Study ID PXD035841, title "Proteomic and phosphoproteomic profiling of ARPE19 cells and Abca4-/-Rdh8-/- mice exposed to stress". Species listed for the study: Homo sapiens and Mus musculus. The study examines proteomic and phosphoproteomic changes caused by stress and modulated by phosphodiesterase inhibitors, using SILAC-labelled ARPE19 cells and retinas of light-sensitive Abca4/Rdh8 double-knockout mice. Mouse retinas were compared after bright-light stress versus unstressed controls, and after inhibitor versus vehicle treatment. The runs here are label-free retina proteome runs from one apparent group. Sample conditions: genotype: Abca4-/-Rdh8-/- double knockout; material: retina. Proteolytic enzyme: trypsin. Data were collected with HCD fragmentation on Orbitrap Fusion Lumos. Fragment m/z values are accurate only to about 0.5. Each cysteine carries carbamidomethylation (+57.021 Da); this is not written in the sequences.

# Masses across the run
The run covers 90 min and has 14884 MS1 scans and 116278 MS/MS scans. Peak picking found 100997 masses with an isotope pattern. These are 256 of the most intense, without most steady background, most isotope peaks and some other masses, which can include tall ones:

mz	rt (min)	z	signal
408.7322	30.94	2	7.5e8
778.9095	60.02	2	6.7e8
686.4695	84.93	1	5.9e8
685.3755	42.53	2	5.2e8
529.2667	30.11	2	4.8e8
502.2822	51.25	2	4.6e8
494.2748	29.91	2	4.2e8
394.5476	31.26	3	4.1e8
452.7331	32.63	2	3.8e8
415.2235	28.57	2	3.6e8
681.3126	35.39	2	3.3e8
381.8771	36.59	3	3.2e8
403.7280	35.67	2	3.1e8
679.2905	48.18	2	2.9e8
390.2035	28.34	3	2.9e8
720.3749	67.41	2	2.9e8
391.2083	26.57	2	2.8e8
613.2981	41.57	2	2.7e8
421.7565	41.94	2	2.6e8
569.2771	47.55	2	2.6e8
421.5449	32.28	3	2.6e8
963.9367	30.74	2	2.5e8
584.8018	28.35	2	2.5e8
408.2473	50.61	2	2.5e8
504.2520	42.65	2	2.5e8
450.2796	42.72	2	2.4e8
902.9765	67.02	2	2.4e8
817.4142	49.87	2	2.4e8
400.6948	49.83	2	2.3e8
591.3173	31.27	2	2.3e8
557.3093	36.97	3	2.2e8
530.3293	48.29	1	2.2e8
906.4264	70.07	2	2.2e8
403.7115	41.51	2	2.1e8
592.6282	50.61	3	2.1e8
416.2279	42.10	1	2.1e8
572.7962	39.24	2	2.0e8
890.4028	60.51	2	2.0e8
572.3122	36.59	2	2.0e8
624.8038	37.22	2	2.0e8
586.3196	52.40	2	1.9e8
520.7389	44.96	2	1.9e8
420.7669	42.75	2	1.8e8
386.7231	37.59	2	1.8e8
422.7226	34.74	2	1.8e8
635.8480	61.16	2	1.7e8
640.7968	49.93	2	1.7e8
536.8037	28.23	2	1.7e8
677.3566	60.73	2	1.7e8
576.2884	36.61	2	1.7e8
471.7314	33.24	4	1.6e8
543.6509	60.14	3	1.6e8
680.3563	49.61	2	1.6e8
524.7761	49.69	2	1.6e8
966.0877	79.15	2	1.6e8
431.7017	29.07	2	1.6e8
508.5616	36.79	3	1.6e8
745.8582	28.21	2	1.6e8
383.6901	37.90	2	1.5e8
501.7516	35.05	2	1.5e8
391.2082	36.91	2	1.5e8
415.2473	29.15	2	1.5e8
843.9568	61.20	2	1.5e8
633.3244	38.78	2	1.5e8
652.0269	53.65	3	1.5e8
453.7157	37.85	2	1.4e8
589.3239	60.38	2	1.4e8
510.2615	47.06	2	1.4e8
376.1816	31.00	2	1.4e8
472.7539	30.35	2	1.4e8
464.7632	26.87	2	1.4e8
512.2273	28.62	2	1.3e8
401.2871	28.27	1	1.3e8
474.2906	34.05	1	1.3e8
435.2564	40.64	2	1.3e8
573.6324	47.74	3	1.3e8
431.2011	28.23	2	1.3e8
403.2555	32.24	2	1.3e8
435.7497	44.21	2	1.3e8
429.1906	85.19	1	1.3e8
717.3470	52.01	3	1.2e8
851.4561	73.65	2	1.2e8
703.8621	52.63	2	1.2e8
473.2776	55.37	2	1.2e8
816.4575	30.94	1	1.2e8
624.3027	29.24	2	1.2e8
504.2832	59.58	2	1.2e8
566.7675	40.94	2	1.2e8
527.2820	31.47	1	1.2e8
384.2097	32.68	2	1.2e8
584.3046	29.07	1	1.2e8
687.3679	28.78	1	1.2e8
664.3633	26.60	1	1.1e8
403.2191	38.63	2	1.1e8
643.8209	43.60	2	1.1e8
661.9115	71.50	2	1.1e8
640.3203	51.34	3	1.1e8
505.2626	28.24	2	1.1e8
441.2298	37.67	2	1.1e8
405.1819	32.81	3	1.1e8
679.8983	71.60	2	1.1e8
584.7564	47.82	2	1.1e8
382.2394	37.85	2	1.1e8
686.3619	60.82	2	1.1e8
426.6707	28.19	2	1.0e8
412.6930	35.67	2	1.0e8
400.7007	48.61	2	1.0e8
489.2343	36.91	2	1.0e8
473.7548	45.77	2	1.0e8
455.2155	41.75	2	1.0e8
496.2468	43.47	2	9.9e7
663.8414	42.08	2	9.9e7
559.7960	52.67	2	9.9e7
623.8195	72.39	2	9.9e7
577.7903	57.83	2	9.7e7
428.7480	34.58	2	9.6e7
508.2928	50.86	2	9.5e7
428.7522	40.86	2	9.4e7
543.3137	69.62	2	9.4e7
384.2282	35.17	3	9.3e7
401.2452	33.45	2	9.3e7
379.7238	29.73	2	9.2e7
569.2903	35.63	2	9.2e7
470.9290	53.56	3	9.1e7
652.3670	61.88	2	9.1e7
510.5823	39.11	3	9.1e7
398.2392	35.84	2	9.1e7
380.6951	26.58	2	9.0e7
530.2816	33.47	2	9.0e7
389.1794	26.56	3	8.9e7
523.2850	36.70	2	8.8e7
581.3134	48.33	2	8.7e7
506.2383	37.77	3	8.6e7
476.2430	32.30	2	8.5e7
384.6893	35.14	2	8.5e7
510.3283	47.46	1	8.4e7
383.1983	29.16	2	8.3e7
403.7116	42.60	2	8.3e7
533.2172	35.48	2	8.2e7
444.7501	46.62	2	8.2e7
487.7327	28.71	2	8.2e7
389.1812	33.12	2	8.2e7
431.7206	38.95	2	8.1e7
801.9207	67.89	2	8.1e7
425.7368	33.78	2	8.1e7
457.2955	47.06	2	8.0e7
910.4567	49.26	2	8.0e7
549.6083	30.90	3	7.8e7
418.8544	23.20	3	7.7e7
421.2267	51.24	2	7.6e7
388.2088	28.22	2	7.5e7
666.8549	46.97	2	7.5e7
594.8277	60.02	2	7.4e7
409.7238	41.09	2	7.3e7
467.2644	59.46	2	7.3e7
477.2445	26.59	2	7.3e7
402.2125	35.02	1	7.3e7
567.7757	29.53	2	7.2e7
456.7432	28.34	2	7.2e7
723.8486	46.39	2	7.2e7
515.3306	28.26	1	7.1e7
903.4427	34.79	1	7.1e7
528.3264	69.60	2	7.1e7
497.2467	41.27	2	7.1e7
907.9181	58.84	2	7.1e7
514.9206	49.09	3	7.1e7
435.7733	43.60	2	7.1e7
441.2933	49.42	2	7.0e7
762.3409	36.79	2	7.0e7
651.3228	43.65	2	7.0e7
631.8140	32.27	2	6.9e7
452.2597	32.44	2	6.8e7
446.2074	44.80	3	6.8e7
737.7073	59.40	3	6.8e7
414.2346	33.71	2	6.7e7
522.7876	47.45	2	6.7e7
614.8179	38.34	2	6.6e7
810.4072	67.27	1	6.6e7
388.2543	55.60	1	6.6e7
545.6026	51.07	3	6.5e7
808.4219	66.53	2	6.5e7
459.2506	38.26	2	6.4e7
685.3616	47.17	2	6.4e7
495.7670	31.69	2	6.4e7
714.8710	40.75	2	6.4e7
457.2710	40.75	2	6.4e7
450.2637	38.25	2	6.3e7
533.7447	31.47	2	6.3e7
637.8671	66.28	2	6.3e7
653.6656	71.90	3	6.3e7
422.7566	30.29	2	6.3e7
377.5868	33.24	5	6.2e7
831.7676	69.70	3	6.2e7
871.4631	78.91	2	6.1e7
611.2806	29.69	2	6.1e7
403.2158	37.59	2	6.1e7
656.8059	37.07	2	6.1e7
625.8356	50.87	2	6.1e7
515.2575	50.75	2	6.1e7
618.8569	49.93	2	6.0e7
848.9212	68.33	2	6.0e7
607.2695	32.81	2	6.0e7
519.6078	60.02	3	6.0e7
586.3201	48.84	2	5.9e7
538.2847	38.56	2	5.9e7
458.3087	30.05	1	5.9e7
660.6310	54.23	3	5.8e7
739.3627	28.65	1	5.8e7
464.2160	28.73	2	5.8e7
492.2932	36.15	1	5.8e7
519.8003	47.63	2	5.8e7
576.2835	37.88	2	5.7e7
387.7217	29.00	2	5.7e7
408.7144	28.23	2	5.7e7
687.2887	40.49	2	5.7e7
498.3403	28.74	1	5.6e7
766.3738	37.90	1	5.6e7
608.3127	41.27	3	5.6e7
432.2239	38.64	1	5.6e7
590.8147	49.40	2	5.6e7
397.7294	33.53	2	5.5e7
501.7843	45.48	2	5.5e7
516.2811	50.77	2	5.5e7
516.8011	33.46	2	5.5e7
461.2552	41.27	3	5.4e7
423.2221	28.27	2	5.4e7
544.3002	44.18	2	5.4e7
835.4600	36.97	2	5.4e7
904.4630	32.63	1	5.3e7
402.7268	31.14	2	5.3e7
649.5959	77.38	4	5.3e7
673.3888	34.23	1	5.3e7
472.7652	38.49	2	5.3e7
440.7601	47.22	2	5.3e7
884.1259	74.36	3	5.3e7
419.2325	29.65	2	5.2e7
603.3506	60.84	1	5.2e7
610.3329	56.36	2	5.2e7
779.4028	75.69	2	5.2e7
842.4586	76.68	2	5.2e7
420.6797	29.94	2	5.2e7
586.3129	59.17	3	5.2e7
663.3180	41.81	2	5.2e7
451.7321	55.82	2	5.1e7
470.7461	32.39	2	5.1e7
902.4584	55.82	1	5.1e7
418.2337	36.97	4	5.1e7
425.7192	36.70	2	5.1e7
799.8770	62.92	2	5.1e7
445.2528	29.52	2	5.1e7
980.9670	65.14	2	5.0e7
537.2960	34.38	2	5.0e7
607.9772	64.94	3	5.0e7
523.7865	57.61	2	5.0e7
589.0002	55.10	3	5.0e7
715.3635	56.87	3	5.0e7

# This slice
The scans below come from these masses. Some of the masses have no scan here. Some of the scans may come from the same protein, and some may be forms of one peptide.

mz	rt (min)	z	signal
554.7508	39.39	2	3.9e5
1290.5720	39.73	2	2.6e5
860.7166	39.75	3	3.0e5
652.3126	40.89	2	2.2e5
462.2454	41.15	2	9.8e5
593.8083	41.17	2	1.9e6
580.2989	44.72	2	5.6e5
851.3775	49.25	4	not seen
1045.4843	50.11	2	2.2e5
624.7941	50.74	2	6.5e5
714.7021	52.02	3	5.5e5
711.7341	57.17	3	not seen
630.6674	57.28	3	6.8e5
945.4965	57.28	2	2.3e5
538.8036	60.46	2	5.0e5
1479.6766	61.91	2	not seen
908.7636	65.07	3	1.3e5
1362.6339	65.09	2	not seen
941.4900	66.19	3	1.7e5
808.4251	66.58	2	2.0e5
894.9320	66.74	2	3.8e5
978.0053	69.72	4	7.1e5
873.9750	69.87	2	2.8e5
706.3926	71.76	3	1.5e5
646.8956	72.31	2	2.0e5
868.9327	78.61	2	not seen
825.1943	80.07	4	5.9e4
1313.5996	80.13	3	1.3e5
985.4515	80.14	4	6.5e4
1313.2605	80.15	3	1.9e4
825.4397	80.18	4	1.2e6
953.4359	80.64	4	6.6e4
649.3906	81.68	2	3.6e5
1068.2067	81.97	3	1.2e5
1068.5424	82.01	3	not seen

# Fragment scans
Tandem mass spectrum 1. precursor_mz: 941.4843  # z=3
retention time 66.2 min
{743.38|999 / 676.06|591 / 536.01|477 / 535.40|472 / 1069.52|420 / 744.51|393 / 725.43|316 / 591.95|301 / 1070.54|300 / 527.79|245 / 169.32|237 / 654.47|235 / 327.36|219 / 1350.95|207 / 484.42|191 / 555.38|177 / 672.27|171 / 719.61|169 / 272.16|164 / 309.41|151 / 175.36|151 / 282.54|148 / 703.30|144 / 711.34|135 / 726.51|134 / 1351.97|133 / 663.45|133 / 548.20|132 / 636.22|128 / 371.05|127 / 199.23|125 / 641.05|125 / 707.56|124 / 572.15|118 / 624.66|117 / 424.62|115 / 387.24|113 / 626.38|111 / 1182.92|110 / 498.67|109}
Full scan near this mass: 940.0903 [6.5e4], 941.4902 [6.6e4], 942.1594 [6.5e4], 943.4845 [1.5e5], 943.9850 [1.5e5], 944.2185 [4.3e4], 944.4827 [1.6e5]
Fragment annotation:
175.36  y1
1069.52  y10
535.40  y10++
591.95  y11++
676.06  y13++
719.61  y14++
1182.92  y24++
371.05  b4
672.27  b7
654.47  b7-H2O
725.43  b8-H2O or y7-H2O
743.38  y7 or b8
1070.54  y10 isotope
Likeliest peptide: TAPTSTIAPGVVMASSPALPTQPAEEAAR picked at isotope +1 (0.90)
Protein: Cyclic AMP-responsive element-binding protein 1 (Creb1, Q01147)

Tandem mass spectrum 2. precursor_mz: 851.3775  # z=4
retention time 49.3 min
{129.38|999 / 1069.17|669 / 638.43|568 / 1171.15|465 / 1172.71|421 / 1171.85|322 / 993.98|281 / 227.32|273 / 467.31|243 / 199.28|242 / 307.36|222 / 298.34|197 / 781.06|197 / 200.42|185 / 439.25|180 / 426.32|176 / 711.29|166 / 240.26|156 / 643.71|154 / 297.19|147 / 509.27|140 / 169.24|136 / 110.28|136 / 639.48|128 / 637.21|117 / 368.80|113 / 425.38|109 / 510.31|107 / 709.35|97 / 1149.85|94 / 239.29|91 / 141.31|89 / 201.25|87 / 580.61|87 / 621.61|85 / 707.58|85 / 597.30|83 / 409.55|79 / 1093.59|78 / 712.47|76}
Fragment annotation:
307.36  y2
467.31  y3
711.29  y5
1171.15  y19++
297.19  b3
426.32  b4
638.43  b6
129.38  y1-H2O
409.55  b4-NH3
580.61  b11++ or y4
110.28  imm H
639.48  b6 isotope
712.47  y5 isotope
Likeliest peptide: KAPEPDPAQKPAEAEVAEEEHYCDMLCCK (0.90)
Protein: Cyclic nucleotide-gated channel beta-1 (Cngb1, E1AZ71)

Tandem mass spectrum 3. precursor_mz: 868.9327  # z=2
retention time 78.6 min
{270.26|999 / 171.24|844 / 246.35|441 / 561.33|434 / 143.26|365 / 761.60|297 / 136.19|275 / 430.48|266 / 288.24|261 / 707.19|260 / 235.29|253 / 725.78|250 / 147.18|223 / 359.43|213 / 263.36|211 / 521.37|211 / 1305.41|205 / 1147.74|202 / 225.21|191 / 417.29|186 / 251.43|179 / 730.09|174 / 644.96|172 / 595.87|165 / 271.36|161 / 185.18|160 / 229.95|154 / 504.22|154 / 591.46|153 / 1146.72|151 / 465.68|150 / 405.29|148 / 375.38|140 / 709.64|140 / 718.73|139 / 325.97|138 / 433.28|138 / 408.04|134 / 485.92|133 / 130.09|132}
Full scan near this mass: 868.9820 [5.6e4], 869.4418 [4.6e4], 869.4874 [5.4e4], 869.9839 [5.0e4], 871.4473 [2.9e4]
Fragment annotation:
147.18  y1
246.35  y2
359.43  y3
1146.72  y10
725.78  y13++
288.24  b3
417.29  b4
504.22  b5
591.46  b6
270.26  b3-H2O
Likeliest peptide: DGDESSPILTSFELVK (0.85)

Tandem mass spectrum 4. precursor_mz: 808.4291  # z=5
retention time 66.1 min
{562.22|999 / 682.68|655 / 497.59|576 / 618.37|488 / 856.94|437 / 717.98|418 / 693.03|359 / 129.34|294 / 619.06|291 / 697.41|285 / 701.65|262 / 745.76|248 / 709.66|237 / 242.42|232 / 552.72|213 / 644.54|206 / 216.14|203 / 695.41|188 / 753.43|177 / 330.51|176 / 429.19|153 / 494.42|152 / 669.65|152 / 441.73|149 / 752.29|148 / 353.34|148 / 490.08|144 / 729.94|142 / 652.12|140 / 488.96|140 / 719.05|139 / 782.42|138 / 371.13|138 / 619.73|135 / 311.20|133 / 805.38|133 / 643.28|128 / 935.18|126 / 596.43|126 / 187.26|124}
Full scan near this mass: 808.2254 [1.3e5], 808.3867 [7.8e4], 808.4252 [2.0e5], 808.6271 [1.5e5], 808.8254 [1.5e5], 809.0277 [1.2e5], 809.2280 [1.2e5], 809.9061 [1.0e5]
Fragment annotation:
644.54  y6
856.94  y8
693.03  y13++
745.76  y20+++
935.18  y25+++
242.42  b2
494.42  b4
752.29  b6
497.59  b8++
562.22  b9++
618.37  b10++
682.68  b11++
717.98  b12++
Likeliest peptide: KLHDEEIQELQAQIQEQHVQIDVDVSKPDLTAALR picked at isotope +1 (0.75); or KLHDEEIQ(deam)ELQAQIQEQHVQIDVDVSKPDLTAALR (0.05)
Protein: Vimentin (Vim, P20152), if the peptide is right

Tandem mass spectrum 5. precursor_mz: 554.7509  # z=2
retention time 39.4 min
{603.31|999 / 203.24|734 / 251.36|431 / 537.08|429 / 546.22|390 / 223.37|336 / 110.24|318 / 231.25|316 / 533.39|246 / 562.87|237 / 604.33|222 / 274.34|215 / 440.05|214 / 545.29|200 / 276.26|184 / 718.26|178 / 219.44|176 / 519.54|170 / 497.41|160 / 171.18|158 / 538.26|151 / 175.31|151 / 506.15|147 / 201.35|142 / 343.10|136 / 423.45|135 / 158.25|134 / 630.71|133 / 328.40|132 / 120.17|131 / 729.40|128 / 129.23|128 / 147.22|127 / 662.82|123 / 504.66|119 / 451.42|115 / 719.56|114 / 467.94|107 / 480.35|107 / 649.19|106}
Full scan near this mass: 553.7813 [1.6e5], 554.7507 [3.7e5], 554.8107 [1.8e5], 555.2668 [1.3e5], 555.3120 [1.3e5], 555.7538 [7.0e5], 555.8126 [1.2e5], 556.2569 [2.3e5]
Fragment annotation:
175.31  y1
343.10  y3
603.31  y5
718.26  y6
231.25  b2
203.24  a2
506.15  b4 or y4
604.33  y5 isotope
Likeliest peptide: MVCDPYPAR (0.99)
Protein: C1q-related factor (C1ql1, O88992)

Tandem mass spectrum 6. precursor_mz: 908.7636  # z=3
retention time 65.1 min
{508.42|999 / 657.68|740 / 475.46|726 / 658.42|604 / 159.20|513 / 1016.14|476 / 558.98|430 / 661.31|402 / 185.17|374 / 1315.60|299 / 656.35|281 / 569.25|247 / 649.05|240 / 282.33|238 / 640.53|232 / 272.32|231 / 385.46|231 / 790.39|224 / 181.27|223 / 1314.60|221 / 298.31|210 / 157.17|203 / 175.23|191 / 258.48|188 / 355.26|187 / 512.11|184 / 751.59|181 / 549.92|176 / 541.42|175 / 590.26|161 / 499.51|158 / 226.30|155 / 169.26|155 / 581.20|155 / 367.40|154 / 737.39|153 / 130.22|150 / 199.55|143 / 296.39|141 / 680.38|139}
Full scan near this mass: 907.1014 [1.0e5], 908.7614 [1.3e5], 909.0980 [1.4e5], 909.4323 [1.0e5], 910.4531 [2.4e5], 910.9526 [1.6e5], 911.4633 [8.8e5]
Fragment annotation:
175.23  y1
475.46  y4
590.26  y5
661.31  y6
790.39  y7
508.42  y9++
558.98  y10++
1314.60  y12
185.17  b2
569.25  b6
656.35  b7
541.42  a6
157.17  a2 or y1-H2O
272.32  b3 or y2-H2O
159.20  imm W
Likeliest peptide: ALSPAESPVVAWSDPTTPQEADGQDR (0.90)
Protein: Cyclic nucleotide-gated channel beta-1 (Cngb1, E1AZ71)

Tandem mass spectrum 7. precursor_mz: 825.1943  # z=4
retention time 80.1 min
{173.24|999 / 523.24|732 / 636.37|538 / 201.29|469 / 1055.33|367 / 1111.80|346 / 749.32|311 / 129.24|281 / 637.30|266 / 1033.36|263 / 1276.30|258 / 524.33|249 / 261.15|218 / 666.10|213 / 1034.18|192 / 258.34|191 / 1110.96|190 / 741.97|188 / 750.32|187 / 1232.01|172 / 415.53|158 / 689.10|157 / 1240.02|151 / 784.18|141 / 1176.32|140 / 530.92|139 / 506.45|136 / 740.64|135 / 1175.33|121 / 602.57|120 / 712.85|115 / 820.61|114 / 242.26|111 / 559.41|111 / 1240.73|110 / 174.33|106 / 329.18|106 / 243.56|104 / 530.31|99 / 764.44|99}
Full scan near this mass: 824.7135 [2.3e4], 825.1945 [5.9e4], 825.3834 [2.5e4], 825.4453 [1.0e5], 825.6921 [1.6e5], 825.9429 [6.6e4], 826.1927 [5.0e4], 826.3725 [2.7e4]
Fragment annotation:
261.15  y2
523.24  y4
636.37  y5
749.32  y6
820.61  y7
1033.36  y26+++
201.29  b2
666.10  b17+++
1110.96  b19++
1175.33  b20++
784.18  b20+++
1240.02  b21++
129.24  y1-H2O
173.24  a2
524.33  y4 isotope
637.30  y5 isotope
750.32  y6 isotope
Likeliest peptide: SIVDYKPSLDLLEQQHQLIQEALIFDNK (0.90)
Protein: Alpha-actinin-4 (Actn4, P57780)

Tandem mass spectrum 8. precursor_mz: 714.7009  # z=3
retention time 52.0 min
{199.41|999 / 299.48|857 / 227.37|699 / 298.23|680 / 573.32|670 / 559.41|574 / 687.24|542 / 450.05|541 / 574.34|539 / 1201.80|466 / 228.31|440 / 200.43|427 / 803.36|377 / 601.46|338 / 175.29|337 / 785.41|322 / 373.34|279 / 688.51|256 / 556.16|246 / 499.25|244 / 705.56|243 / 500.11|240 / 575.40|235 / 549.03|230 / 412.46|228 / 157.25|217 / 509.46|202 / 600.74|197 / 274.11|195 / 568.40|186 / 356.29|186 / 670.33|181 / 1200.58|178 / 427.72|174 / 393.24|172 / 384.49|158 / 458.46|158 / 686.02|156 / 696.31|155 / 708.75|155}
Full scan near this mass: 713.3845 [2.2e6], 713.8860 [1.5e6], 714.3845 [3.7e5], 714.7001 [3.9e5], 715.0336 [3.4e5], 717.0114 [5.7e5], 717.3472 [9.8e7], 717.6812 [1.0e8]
Fragment annotation:
175.29  y1
274.11  y2
373.34  y3
559.41  y5
785.41  b7
393.24  b7++
450.05  b8++
499.25  b9++
549.03  b10++
356.29  y3-NH3
157.25  y1-H2O or b3-H2O++
708.75  prec-H2O+++
Likeliest peptide: MAKPEEVLVVENDQGEVVR picked at isotope +1 (0.40); or MAKPEEVLVVENDQ(deam)GEVVR (0.35); or MAKPEEVLVVEN(deam)DQGEVVR (0.10)
Protein: Exportin-1 (Xpo1, Q6P5F9)

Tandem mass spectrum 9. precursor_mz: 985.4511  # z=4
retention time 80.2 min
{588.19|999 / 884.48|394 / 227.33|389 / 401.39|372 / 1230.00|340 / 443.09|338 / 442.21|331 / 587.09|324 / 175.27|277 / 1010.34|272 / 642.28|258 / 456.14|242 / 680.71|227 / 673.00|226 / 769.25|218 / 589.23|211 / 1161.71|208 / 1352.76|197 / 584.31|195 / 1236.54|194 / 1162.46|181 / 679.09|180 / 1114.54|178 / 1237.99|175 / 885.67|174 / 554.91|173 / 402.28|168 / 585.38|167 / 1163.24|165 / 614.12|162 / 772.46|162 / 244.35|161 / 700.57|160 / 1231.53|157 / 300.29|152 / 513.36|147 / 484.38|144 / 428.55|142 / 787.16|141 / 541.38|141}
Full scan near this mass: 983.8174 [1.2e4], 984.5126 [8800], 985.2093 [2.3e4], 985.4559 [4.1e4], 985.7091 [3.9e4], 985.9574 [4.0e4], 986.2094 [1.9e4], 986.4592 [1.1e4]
Fragment annotation:
175.27  y1
401.39  y3
587.09  y4
700.57  y5
884.48  y7
443.09  y7++
1114.54  y9
456.14  b4
584.31  b5
769.25  b8
1010.34  b10
1236.54  b12
1231.53  b26-H2O++
885.67  y7 isotope
Likeliest peptide: DPDQQGGAQIPEPCGTGDPGSAEASGTQDTEPSLWLLR picked at isotope +1 (0.85)
Protein: a variant or close relative of Cyclic nucleotide-gated channel beta-1 (Cngb1, E1AZ71)

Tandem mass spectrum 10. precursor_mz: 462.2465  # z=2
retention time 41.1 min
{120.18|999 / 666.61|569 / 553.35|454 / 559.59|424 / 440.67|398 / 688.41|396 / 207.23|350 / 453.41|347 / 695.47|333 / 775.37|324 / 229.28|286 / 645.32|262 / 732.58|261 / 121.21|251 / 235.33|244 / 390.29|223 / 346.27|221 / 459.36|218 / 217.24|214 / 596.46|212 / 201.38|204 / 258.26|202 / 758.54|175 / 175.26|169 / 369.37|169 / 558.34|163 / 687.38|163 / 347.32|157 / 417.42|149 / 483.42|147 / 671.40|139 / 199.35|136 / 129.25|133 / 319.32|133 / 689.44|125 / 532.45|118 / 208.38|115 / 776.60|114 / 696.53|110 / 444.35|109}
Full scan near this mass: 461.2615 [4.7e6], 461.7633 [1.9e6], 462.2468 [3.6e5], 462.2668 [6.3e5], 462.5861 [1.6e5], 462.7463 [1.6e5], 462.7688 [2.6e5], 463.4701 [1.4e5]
Fragment annotation:
319.32  y3
390.29  y4
553.35  y5
666.61  y6
258.26  b3
129.25  y1-H2O
453.41  prec-H2O++
Likeliest peptide: SGLLYAGDK (0.90)
Protein: MAGUK p55 subfamily member 4 (Mpp4, Q6P7F1)

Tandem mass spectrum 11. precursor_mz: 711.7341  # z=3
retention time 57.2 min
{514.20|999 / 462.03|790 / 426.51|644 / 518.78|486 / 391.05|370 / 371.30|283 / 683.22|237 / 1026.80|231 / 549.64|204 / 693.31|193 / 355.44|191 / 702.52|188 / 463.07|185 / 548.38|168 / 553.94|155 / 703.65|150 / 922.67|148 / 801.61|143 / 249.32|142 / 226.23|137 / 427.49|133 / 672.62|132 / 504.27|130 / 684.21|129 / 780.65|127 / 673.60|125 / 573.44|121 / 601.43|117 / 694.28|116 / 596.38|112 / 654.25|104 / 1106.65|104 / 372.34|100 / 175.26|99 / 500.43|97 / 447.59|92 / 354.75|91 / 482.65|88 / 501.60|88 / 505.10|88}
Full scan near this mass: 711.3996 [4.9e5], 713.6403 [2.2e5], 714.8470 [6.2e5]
Fragment annotation:
175.26  y1
371.30  y3
500.43  y4
601.43  y5
672.62  y6
801.61  y7
1026.80  y9
514.20  y9++
549.64  y10++
249.32  b5++
596.38  b6
355.44  b7++
780.65  b8
391.05  b8++
426.51  b9++
922.67  b10
462.03  b10++
518.78  b11++
1106.65  b12
553.94  b12++
372.34  y3 isotope
Likeliest peptide: VRPGSVLAAALAPQEATEPVR picked at isotope +1 (0.90)
Protein: G protein-regulated inducer of neurite outgrowth 1 (Gprin1, Q3UNH4)

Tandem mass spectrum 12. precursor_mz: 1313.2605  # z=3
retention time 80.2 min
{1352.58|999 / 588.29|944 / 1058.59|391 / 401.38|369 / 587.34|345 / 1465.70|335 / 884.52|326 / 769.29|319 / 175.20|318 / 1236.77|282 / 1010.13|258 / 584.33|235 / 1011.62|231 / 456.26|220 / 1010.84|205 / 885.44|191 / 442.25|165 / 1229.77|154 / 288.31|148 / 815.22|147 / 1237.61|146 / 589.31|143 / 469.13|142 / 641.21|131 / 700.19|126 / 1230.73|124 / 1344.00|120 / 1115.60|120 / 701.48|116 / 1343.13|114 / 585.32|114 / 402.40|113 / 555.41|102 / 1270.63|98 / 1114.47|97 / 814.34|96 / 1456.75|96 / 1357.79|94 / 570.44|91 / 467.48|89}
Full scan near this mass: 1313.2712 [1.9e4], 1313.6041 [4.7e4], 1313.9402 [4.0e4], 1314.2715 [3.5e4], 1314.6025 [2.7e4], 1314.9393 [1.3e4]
Fragment annotation:
175.20  y1
288.31  y2
401.38  y3
587.34  y4
884.52  y7
1114.47  y9
1229.77  y10
1357.79  y11
1115.60  y21++
456.26  b4
584.33  b5
641.21  b6
769.29  b8
1236.77  b12
570.44  y4-NH3
1465.70  a14
402.40  y3 isotope
585.32  b5 isotope
885.44  y7 isotope
1230.73  y10 isotope
1237.61  b12 isotope
Likeliest peptide: DPDQQGGAQIPEPCGTGDPGSAEASGTQDTEPSLWLLR (0.90)
Protein: a variant or close relative of Cyclic nucleotide-gated channel beta-1 (Cngb1, E1AZ71)

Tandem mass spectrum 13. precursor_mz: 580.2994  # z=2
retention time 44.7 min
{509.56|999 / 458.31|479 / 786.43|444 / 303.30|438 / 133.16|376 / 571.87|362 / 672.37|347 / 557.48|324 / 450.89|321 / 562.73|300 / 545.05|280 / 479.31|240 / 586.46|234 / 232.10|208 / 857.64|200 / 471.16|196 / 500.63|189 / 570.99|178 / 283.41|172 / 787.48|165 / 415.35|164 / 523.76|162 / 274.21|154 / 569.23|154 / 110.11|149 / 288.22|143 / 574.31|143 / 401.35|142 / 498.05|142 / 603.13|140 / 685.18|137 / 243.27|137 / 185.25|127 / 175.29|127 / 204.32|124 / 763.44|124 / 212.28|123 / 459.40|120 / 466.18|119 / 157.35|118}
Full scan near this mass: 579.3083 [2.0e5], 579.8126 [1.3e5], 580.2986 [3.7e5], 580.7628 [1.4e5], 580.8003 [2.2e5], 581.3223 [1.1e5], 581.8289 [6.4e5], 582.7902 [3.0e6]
Fragment annotation:
175.29  y1
288.22  y2
401.35  y3
458.31  y4
557.48  y5
672.37  y6
786.43  y7
857.64  y8
509.56  y9++
545.05  y10++
303.30  b3
603.13  b6
471.16  b5-NH3
685.18  b7-NH3
459.40  y4 isotope
787.48  y7 isotope
Likeliest peptide: AACANDVGLLR (0.99)
Protein: Ankyrin repeat domain-containing protein 33B (Ankrd33b, Q3U0L2)

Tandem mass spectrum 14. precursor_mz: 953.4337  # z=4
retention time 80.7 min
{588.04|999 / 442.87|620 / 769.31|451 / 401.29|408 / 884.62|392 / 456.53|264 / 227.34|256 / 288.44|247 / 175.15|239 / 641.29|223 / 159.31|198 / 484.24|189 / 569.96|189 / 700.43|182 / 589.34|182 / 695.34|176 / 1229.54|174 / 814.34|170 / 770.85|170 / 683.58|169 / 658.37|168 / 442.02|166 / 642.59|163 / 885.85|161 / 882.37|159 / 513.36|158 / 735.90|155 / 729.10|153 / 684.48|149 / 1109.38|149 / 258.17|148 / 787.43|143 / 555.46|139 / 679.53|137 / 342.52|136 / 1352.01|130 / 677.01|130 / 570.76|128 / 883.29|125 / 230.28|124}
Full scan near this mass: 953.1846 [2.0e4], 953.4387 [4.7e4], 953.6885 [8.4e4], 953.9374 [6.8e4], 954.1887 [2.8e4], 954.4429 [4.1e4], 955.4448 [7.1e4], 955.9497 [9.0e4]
Fragment annotation:
175.15  y1
401.29  y3
700.43  y5
787.43  y6
884.62  y7
442.87  y7++
1229.54  y10
679.53  y11++
1352.01  y26++
641.29  b7
769.31  b8
882.37  b9
Likeliest peptide: DPDQGGAQIPEPCGTGDPGSAEASGTQDTEPSLWLLR picked at isotope +1 (0.65); or DPDQGGAQIPEPCGTGDPGSAEASGTQ(deam)DTEPSLWLLR (0.15)
Protein: Cyclic nucleotide-gated channel beta-1 (Cngb1, E1AZ71), if the peptide is right

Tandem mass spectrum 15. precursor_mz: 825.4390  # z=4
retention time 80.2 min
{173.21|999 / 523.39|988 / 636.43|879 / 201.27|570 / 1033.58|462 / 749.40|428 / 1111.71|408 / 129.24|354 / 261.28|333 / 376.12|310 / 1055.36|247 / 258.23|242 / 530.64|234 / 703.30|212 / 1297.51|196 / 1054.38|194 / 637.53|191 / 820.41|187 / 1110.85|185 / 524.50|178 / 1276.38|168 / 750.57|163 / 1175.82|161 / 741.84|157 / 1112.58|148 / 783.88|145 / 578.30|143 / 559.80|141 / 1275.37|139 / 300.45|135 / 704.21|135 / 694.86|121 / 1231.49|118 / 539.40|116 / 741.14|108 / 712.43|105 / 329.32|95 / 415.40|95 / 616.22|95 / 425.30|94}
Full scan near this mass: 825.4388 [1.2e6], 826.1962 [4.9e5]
Fragment annotation:
261.28  y2
376.12  y3
523.39  y4
636.43  y5
749.40  y6
820.41  y7
539.40  y9++
1033.58  y26+++
201.27  b2
300.45  b3
415.40  b4
578.30  b5
559.80  b10++
783.88  b20+++
1275.37  b22++
129.24  y1-H2O
173.21  a2
524.50  y4 isotope
637.53  y5 isotope
750.57  y6 isotope
Likeliest peptide: SIVDYKPSLDLLEQQHQLIQEALIFDNK picked at isotope +1 (0.65); or SIVDYKPSLDLLEQQ(deam)HQLIQEALIFDNK (0.05); or SIVDYKPSLDLLEQQHQ(deam)LIQEALIFDNK (0.05); or SIVDYKPSLDLLEQ(deam)QHQLIQEALIFDNK (0.05)
Protein: Alpha-actinin-4 (Actn4, P57780)

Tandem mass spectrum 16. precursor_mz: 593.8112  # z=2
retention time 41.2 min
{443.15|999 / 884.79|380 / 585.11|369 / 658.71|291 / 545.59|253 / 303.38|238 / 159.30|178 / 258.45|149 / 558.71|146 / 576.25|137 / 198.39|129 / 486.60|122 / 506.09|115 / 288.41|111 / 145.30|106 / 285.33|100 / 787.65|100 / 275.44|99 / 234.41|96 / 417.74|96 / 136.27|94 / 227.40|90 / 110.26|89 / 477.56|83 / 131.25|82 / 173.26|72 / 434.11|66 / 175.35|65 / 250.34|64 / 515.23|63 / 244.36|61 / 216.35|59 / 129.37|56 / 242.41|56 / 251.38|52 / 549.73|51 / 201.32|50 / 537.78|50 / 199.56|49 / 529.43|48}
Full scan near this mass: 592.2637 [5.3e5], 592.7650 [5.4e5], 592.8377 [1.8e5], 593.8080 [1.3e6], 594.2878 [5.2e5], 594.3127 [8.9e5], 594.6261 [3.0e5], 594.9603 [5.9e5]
Fragment annotation:
175.35  y1
288.41  y2
545.59  y4
658.71  y5
787.65  y6
884.79  y7
443.15  y7++
486.60  y8++
515.23  y9++
558.71  y10++
159.30  b2
216.35  b3
303.38  b4
529.43  b6
434.11  y7-H2O++
477.56  y8-H2O++
506.09  y9-H2O++
198.39  b3-H2O
285.33  b4-H2O
131.25  a2
275.44  a4
585.11  prec-H2O++
Likeliest peptide: ASGSPEIQELR (0.99)
Protein: MAGUK p55 subfamily member 4 (Mpp4, Q6P7F1)

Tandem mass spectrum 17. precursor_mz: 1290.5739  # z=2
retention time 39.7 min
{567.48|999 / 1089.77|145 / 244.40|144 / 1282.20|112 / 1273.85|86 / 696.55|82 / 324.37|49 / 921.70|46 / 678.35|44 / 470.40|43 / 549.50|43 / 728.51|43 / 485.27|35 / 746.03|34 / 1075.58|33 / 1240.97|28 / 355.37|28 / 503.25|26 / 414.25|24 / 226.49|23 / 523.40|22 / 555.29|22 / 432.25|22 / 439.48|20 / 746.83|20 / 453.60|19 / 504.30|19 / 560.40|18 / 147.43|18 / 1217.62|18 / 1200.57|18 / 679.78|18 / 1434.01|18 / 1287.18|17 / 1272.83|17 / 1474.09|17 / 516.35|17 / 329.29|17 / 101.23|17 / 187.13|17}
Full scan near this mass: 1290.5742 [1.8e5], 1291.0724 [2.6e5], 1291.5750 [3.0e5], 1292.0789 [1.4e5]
Fragment annotation:
244.40  y2
470.40  y4
567.48  y5
696.55  y6
921.70  y8
1089.77  y10
432.25  b4
503.25  b5
560.40  b6
226.49  y2-H2O
355.37  y3-H2O
549.50  y5-H2O
678.35  y6-H2O
414.25  b4-H2O
485.27  b5-H2O
728.51  b8-H2O
Likeliest peptide: SSQEAGGEEGSGATDQPAPQEPPEPK (0.99)
Protein: Cyclic nucleotide-gated channel beta-1 (Cngb1, E1AZ71)

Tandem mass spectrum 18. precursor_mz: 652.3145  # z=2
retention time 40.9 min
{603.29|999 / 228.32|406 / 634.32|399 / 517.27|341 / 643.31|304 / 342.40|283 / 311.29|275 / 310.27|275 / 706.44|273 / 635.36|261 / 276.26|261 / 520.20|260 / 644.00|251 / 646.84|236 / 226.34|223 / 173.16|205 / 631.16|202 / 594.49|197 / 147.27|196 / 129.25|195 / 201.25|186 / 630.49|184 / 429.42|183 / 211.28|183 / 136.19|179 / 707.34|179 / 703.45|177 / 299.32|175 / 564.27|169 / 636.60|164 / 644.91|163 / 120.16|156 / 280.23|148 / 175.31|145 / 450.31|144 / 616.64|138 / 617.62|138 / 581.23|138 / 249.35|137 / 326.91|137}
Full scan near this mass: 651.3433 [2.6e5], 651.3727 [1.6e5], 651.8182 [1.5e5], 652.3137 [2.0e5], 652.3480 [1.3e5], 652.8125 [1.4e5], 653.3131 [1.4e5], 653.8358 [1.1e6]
Fragment annotation:
175.31  y1
706.44  y6
228.32  b2
299.32  b3
517.27  y4-NH3
211.28  b2-NH3
342.40  a4
643.31  prec-H2O++
Likeliest peptide: INAAN(deam)IATDDER (0.15); or INAANIATDDER picked at isotope +1 (0.15)
Protein: Sodium/potassium-transporting ATPase subunit beta-2 (Atp1b2, P14231), if the peptide is right

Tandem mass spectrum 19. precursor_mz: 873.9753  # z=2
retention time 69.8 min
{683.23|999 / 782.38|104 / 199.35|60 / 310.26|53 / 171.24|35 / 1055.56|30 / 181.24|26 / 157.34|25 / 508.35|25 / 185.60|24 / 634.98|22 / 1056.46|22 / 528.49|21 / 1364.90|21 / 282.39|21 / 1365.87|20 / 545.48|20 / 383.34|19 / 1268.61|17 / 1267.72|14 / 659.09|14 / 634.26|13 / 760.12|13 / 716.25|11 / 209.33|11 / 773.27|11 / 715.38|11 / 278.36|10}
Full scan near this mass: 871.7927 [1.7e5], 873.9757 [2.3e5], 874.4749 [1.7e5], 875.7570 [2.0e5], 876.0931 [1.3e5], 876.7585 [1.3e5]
Fragment annotation:
545.48  y5
1055.56  y10
1364.90  y13
683.23  y13++
782.38  y15++
282.39  b3
1056.46  y10 isotope
1365.87  y13 isotope
Likeliest peptide: ALPTPPDPENGLSGILR (0.90)
Protein: MAGUK p55 subfamily member 4 (Mpp4, Q6P7F1)

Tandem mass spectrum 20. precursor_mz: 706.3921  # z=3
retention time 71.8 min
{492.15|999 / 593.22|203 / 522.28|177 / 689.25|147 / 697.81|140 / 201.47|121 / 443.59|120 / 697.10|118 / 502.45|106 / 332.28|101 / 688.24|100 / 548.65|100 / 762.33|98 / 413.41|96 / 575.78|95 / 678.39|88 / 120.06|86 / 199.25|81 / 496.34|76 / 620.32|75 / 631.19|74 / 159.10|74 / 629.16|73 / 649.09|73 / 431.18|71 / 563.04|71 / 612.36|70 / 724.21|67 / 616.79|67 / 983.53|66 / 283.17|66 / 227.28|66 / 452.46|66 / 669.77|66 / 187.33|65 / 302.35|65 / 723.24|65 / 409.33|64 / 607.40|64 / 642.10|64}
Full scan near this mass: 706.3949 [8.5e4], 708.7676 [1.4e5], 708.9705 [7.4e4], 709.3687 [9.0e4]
Fragment annotation: no ion series assigned
Likeliest peptide: unidentified

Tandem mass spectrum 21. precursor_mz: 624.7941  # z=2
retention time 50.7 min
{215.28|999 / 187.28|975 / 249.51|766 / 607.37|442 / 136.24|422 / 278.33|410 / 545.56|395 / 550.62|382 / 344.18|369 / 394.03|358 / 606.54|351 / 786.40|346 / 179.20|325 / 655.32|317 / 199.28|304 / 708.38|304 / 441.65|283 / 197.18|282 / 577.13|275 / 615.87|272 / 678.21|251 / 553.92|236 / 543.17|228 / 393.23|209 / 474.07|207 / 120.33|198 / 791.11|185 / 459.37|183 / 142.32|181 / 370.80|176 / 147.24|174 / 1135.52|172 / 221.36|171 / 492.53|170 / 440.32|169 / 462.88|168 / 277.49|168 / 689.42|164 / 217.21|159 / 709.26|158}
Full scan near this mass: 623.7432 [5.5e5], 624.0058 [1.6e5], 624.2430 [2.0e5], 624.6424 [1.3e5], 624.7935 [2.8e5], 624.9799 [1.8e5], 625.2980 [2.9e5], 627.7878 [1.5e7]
Fragment annotation:
147.24  y1
278.33  y2
393.23  y3
492.53  y4
655.32  y5
1135.52  y9
215.28  b2
197.18  b2-H2O
187.28  a2
615.87  prec-H2O++
136.24  imm Y
Likeliest peptide: ITTDYYVDMK (0.99)
Protein: MAGUK p55 subfamily member 4 (Mpp4, Q6P7F1)

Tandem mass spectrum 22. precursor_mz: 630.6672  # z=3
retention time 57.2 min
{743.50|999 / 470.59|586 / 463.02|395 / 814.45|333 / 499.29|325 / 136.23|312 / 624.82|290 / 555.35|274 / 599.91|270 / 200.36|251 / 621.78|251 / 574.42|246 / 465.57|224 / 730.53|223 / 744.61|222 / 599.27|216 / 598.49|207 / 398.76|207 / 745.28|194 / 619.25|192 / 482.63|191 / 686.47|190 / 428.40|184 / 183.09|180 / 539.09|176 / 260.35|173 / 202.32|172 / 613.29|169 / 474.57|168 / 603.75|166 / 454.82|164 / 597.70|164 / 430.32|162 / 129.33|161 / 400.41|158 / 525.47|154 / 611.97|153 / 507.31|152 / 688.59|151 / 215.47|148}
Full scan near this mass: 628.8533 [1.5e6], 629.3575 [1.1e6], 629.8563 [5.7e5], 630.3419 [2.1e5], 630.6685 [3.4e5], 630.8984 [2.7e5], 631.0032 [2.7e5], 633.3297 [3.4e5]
Fragment annotation:
260.35  y2
470.59  y4
686.47  y6
743.50  y7
814.45  y8
507.31  y10++
621.78  y12++
539.09  b9++
574.42  b10++
463.02  y9-H2O++
730.53  b6-H2O
624.82  prec-H2O+++
136.23  imm Y
744.61  y7 isotope
Likeliest peptide: EIKDYVEAQAGTDPLLK (0.99)
Protein: Guanine nucleotide-binding protein G(I)/G(S)/G(O) subunit gamma-T2 (Gngt2, Q61017)

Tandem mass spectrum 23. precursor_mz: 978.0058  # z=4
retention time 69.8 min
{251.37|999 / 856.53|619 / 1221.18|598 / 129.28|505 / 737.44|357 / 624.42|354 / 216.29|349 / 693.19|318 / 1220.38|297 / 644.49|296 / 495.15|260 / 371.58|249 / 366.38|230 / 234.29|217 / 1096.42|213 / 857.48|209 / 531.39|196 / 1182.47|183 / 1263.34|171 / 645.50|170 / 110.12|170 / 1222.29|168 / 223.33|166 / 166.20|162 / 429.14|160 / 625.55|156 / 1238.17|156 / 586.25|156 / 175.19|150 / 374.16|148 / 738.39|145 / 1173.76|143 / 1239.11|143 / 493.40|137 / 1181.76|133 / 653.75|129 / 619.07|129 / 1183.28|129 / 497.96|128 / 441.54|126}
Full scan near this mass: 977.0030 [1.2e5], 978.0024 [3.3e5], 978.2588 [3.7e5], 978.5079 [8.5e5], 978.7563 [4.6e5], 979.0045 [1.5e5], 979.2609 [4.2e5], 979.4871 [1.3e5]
Fragment annotation:
175.19  y1
531.39  y5
644.49  y6
856.53  y8
429.14  y8++
586.25  y11++
693.19  y13++
1181.76  y21++
1238.17  y22++
1220.38  y32+++
251.37  b2
366.38  b3
495.15  b4
624.42  b5
737.44  b6
497.96  b8++
1263.34  b21++
223.33  a2
110.12  imm H
625.55  b5 isotope
738.39  b6 isotope
857.48  y8 isotope
Likeliest peptide: LHDEEIQELQAQIQEQHVQIDVDVSKPDLTAALR (0.90)
Protein: Vimentin (Vim, P20152)

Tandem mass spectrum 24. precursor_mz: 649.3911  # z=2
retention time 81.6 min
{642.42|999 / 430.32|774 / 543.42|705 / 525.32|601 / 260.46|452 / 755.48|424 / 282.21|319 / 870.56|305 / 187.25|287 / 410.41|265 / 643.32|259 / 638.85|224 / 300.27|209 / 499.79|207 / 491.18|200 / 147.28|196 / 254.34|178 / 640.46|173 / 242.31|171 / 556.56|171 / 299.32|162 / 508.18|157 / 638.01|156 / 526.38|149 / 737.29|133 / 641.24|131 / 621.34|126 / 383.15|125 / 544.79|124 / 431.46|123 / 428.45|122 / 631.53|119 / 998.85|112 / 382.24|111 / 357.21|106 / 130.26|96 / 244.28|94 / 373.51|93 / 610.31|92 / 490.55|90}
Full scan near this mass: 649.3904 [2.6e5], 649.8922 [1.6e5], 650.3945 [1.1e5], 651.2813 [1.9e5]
Fragment annotation:
147.28  y1
260.46  y2
373.51  y3
430.32  y4
642.42  y6
870.56  y8
998.85  y9
556.56  y10++
187.25  b2
300.27  b3
428.45  b4
130.26  y1-NH3
242.31  y2-H2O
282.21  b3-H2O
410.41  b4-H2O
525.32  b5-H2O or y5-H2O
543.42  y5 or b5
755.48  y7 or b7
640.46  prec-H2O++
431.46  y4 isotope
643.32  y6 isotope
Likeliest peptide: EGLQDIVIGIIK (0.99)
Protein: Guanylate cyclase soluble subunit beta-1 (Gucy1b1, O54865)

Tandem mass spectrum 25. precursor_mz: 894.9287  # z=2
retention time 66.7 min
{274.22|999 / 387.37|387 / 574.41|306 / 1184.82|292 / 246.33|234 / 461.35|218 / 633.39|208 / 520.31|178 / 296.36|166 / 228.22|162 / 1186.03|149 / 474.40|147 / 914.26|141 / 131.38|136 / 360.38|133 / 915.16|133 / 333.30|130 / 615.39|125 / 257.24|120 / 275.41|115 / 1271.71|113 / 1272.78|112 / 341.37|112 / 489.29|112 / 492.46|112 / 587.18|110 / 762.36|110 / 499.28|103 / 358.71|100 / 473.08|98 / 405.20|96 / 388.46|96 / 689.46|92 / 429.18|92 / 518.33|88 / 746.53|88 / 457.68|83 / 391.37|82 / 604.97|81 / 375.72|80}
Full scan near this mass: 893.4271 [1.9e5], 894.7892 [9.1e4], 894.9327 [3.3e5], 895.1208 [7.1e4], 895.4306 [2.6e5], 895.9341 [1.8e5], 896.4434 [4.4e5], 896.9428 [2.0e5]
Fragment annotation:
246.33  y2
333.30  y3
461.35  y4
574.41  y5
689.46  y6
1271.71  y11
274.22  b2
387.37  b3
518.33  b4
633.39  b5
746.53  b6
228.22  y2-H2O
615.39  b5-H2O
388.46  b3 isotope
1272.78  y11 isotope
Likeliest peptide: ICIMDLEPQDIQSAR (0.90)
Protein: MAGUK p55 subfamily member 4 (Mpp4, Q6P7F1)

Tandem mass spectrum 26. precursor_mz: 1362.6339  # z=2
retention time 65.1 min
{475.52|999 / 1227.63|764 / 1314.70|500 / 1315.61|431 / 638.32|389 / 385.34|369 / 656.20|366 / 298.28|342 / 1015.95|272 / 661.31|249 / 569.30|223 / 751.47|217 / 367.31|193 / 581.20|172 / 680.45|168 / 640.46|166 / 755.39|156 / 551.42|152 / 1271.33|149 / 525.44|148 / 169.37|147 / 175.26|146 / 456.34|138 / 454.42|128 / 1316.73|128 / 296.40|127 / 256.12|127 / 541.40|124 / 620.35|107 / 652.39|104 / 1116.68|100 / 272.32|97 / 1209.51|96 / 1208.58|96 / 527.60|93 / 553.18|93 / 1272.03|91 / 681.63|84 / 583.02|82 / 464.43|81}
Same neutral mass as scan 6, at another charge and at about the same time. Recurring here: that scan's b6, b7, y1, y4, y6 and y12.
Fragment annotation:
175.26  y1
475.52  y4
661.31  y6
1116.68  y10
1314.70  y12
272.32  b3
569.30  b6
656.20  b7
1208.58  b12
551.42  b6-H2O
638.32  b7-H2O
541.40  a6
1315.61  y12 isotope
Likeliest peptide: ALSPAESPVVAWSDPTTPQEADGQDR (0.90)
Protein: Cyclic nucleotide-gated channel beta-1 (Cngb1, E1AZ71)

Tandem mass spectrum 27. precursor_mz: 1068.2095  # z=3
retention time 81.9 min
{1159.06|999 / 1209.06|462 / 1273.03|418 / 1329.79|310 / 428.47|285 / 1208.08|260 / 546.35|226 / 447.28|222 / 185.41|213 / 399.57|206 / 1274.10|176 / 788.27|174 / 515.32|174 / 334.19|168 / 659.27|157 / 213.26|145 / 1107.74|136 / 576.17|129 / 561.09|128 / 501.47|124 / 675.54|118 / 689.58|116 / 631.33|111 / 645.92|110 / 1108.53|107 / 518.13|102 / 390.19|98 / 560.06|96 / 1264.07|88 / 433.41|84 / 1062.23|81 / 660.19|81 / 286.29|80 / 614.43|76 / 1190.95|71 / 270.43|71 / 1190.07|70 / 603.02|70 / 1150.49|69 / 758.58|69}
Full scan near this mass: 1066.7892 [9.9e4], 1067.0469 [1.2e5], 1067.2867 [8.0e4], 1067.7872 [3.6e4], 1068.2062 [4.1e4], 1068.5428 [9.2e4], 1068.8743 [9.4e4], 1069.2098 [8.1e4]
Fragment annotation:
428.47  y4
515.32  y5
1208.08  y21++
1273.03  y22++
213.26  b2
270.43  b3
546.35  b5
659.27  b6
788.27  b7
631.33  a6 or b11++
1062.23  prec-H2O+++
660.19  b6 isotope
Likeliest peptide: LVGEFLEVTCISPTFICDHPQIMSPLAK (0.90)
Protein: Lysine--tRNA ligase (Kars1, Q99MN1)

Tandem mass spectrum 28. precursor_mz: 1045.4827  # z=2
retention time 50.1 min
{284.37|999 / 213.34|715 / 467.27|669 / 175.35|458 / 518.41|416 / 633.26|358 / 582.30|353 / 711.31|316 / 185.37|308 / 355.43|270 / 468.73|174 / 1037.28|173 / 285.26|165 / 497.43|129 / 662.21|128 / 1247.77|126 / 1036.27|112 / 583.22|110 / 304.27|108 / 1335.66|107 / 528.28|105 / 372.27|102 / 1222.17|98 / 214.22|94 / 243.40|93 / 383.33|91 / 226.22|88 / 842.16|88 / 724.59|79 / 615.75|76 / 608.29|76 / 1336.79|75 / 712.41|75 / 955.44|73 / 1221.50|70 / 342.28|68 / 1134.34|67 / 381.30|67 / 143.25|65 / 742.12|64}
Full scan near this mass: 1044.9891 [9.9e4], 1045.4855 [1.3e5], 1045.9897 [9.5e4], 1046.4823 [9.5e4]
Fragment annotation:
175.35  y1
304.27  y2
467.27  y3
582.30  y4
711.31  y5
842.16  y6
955.44  y7
1221.50  y9
1335.66  y10
213.34  b2
284.37  b3
383.33  b4
497.43  b5
1247.77  b11
608.29  b6-NH3
185.37  a2
355.43  a4
1036.27  prec-H2O++
583.22  y4 isotope
712.41  y5 isotope
1336.79  y10 isotope
Likeliest peptide: VLAVNQENEHLMEDYER picked at isotope +1 (0.80); or VLAVNQEN(deam)EHLMEDYER (0.05)
Protein: Alpha-actinin-4 (Actn4, P57780)

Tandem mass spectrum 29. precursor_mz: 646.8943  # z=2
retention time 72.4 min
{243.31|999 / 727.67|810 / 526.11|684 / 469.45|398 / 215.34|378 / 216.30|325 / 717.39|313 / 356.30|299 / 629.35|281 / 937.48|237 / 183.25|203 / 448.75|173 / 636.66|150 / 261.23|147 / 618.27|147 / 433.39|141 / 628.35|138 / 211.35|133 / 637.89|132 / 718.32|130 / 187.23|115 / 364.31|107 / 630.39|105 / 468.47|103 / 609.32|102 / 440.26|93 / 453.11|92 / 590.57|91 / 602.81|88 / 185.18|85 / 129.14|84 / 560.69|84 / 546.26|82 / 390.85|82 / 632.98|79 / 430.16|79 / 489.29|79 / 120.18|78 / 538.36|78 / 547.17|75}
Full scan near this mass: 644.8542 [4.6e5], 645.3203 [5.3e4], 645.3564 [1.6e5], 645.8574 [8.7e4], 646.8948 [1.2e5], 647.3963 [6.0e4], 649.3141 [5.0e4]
Fragment annotation:
430.16  y4
727.67  y7
364.31  y7++
937.48  y9
469.45  y9++
526.11  y10++
590.57  y11++
243.31  b2
356.30  b3
453.11  b4
129.14  y1-H2O
215.34  a2
538.36  a5
Likeliest peptide: LELPLPAEAVLK (0.99)
Protein: Ankyrin repeat domain-containing protein 33B (Ankrd33b, Q3U0L2)

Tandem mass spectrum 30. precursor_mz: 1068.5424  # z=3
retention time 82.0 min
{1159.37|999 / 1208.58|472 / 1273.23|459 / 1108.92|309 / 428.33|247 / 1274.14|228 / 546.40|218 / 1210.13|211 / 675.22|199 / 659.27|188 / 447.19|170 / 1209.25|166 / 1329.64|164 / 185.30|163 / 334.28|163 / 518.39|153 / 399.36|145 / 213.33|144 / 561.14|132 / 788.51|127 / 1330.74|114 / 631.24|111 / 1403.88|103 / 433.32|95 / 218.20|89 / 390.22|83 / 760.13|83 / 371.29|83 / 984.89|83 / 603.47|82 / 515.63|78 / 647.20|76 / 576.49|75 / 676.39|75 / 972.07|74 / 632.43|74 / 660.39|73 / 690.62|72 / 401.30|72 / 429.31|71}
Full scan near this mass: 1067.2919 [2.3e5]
Fragment annotation:
218.20  y2
428.33  y4
972.07  y17++
1108.92  y19++
1159.37  y20++
1208.58  y21++
1273.23  y22++
1329.64  y23++
213.33  b2
399.36  b4
546.40  b5
788.51  b7
675.22  b12++
185.30  a2
371.29  a4
518.39  a5
429.31  y4 isotope
Likeliest peptide: LVGEFLEVTCISPTFICDHPQ(deam)IMSPLAK (0.25); or LVGEFLEVTCISPTFICDHPQIMSPLAK picked at isotope +1 (0.10)
Protein: Lysine--tRNA ligase (Kars1, Q99MN1), if the peptide is right

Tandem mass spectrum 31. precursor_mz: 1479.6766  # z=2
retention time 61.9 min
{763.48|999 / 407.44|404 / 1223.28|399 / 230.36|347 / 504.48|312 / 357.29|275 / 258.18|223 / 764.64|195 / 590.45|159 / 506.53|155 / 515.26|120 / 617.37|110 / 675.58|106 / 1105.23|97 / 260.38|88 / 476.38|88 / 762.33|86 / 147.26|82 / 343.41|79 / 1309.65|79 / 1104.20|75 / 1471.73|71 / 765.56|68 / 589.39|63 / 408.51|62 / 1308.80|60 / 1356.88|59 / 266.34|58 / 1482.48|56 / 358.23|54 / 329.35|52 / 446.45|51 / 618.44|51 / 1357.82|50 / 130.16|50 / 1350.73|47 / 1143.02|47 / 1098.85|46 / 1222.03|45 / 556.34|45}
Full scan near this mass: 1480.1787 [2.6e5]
Fragment annotation:
147.26  y1
260.38  y2
407.44  y3
506.53  y4
763.48  y6
1356.88  y12
1143.02  y21++
1308.80  y24++
230.36  b2
343.41  b3
515.26  b5
675.58  b6
762.33  b7
130.16  y1-NH3
408.51  y3 isotope
764.64  y6 isotope
1357.82  y12 isotope
Likeliest peptide: TQLGDCSGIGDPTHYGYSTGQPCVFIK (0.90)
Protein: Sodium/potassium-transporting ATPase subunit beta-2 (Atp1b2, P14231)

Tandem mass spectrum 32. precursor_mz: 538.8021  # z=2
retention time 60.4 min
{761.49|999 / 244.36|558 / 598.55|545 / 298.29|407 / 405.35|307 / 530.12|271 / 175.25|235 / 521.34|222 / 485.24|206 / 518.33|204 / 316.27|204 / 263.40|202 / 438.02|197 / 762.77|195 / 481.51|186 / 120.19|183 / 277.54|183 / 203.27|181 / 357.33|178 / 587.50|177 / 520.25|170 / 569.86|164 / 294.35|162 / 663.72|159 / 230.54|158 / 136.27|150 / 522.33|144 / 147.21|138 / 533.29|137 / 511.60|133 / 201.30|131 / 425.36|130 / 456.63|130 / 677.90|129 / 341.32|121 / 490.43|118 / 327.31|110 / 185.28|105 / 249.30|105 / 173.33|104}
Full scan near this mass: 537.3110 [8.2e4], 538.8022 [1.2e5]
Fragment annotation:
147.21  y1
244.36  y2
357.33  y3
485.24  y4
598.55  y5
761.49  y6
438.02  y7++
481.51  y8++
203.27  b2
316.27  b3
185.28  b2-H2O
298.29  b3-H2O
175.25  a2
530.12  prec-H2O++
136.27  imm Y
Likeliest peptide: DSIYLQIPK (0.99)
Protein: Ankyrin repeat domain-containing protein 33B (Ankrd33b, Q3U0L2)

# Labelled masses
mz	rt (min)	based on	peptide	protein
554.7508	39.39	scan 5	MVCDPYPAR	C1ql1
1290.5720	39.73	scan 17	SSQEAGGEEGSGATDQPAPQEPPEPK	Cngb1
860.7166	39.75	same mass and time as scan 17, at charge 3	SSQEAGGEEGSGATDQPAPQEPPEPK	Cngb1
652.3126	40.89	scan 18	INAAN(deam)IATDDER (only a guess)	Atp1b2, if the peptide is right
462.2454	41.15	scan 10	SGLLYAGDK	Mpp4
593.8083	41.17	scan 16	ASGSPEIQELR	Mpp4
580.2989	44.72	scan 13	AACANDVGLLR	Ankrd33b
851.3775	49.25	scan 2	KAPEPDPAQKPAEAEVAEEEHYCDMLCCK	Cngb1
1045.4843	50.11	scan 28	VLAVNQENEHLMEDYER picked at isotope +1 (modification uncertain)	Actn4
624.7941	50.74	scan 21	ITTDYYVDMK	Mpp4
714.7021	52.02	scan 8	MAKPEEVLVVENDQGEVVR picked at isotope +1 (modification uncertain)	Xpo1
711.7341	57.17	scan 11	VRPGSVLAAALAPQEATEPVR picked at isotope +1	Gprin1
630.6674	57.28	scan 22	EIKDYVEAQAGTDPLLK	Gngt2
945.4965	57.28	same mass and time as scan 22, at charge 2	EIKDYVEAQAGTDPLLK	Gngt2
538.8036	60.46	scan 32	DSIYLQIPK	Ankrd33b
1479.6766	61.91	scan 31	TQLGDCSGIGDPTHYGYSTGQPCVFIK	Atp1b2
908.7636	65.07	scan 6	ALSPAESPVVAWSDPTTPQEADGQDR	Cngb1
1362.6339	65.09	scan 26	ALSPAESPVVAWSDPTTPQEADGQDR	Cngb1
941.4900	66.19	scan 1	TAPTSTIAPGVVMASSPALPTQPAEEAAR picked at isotope +1	Creb1
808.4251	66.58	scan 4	KLHDEEIQELQAQIQEQHVQIDVDVSKPDLTAALR picked at isotope +1 (uncertain)	Vim, if the peptide is right
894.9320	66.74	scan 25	ICIMDLEPQDIQSAR	Mpp4
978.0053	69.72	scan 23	LHDEEIQELQAQIQEQHVQIDVDVSKPDLTAALR	Vim
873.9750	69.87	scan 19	ALPTPPDPENGLSGILR	Mpp4
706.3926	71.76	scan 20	unknown	-
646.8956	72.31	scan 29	LELPLPAEAVLK	Ankrd33b
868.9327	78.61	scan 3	DGDESSPILTSFELVK	-
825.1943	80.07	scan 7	SIVDYKPSLDLLEQQHQLIQEALIFDNK	Actn4
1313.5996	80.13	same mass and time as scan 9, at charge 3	DPDQQGGAQIPEPCGTGDPGSAEASGTQDTEPSLWLLR picked at isotope +1	a variant or close relative of Cngb1
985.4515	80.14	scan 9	DPDQQGGAQIPEPCGTGDPGSAEASGTQDTEPSLWLLR picked at isotope +1	a variant or close relative of Cngb1
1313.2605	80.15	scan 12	DPDQQGGAQIPEPCGTGDPGSAEASGTQDTEPSLWLLR	a variant or close relative of Cngb1
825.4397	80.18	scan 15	SIVDYKPSLDLLEQQHQLIQEALIFDNK picked at isotope +1 (modification uncertain)	Actn4
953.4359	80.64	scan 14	DPDQGGAQIPEPCGTGDPGSAEASGTQDTEPSLWLLR picked at isotope +1 (uncertain)	Cngb1, if the peptide is right
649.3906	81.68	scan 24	EGLQDIVIGIIK	Gucy1b1
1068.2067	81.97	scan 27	LVGEFLEVTCISPTFICDHPQIMSPLAK	Kars1
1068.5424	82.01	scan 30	LVGEFLEVTCISPTFICDHPQ(deam)IMSPLAK (only a guess)	Kars1, if the peptide is right

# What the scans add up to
- Scans 2, 6, 9, 12, 17 and 26: 4 peptides of Cyclic nucleotide-gated channel beta-1 (Cngb1, E1AZ71) or of its close relatives. Scan 14 may belong here too.
- Scans 7, 15 and 28: 2 peptides of Alpha-actinin-4 (Actn4, P57780). These scans cover residues 285-301 and 697-724 of its 912 residues.
- Scans 10, 16, 19, 21 and 25: 5 peptides of MAGUK p55 subfamily member 4 (Mpp4, Q6P7F1). These scans cover residues 16-32, 100-110, 190-198, 519-533 and 561-570 of its 635 residues.
- Scans 13, 29 and 32: 3 peptides of Ankyrin repeat domain-containing protein 33B (Ankrd33b, Q3U0L2). These scans cover residues 88-98, 257-268 and 441-449 of its 486 residues.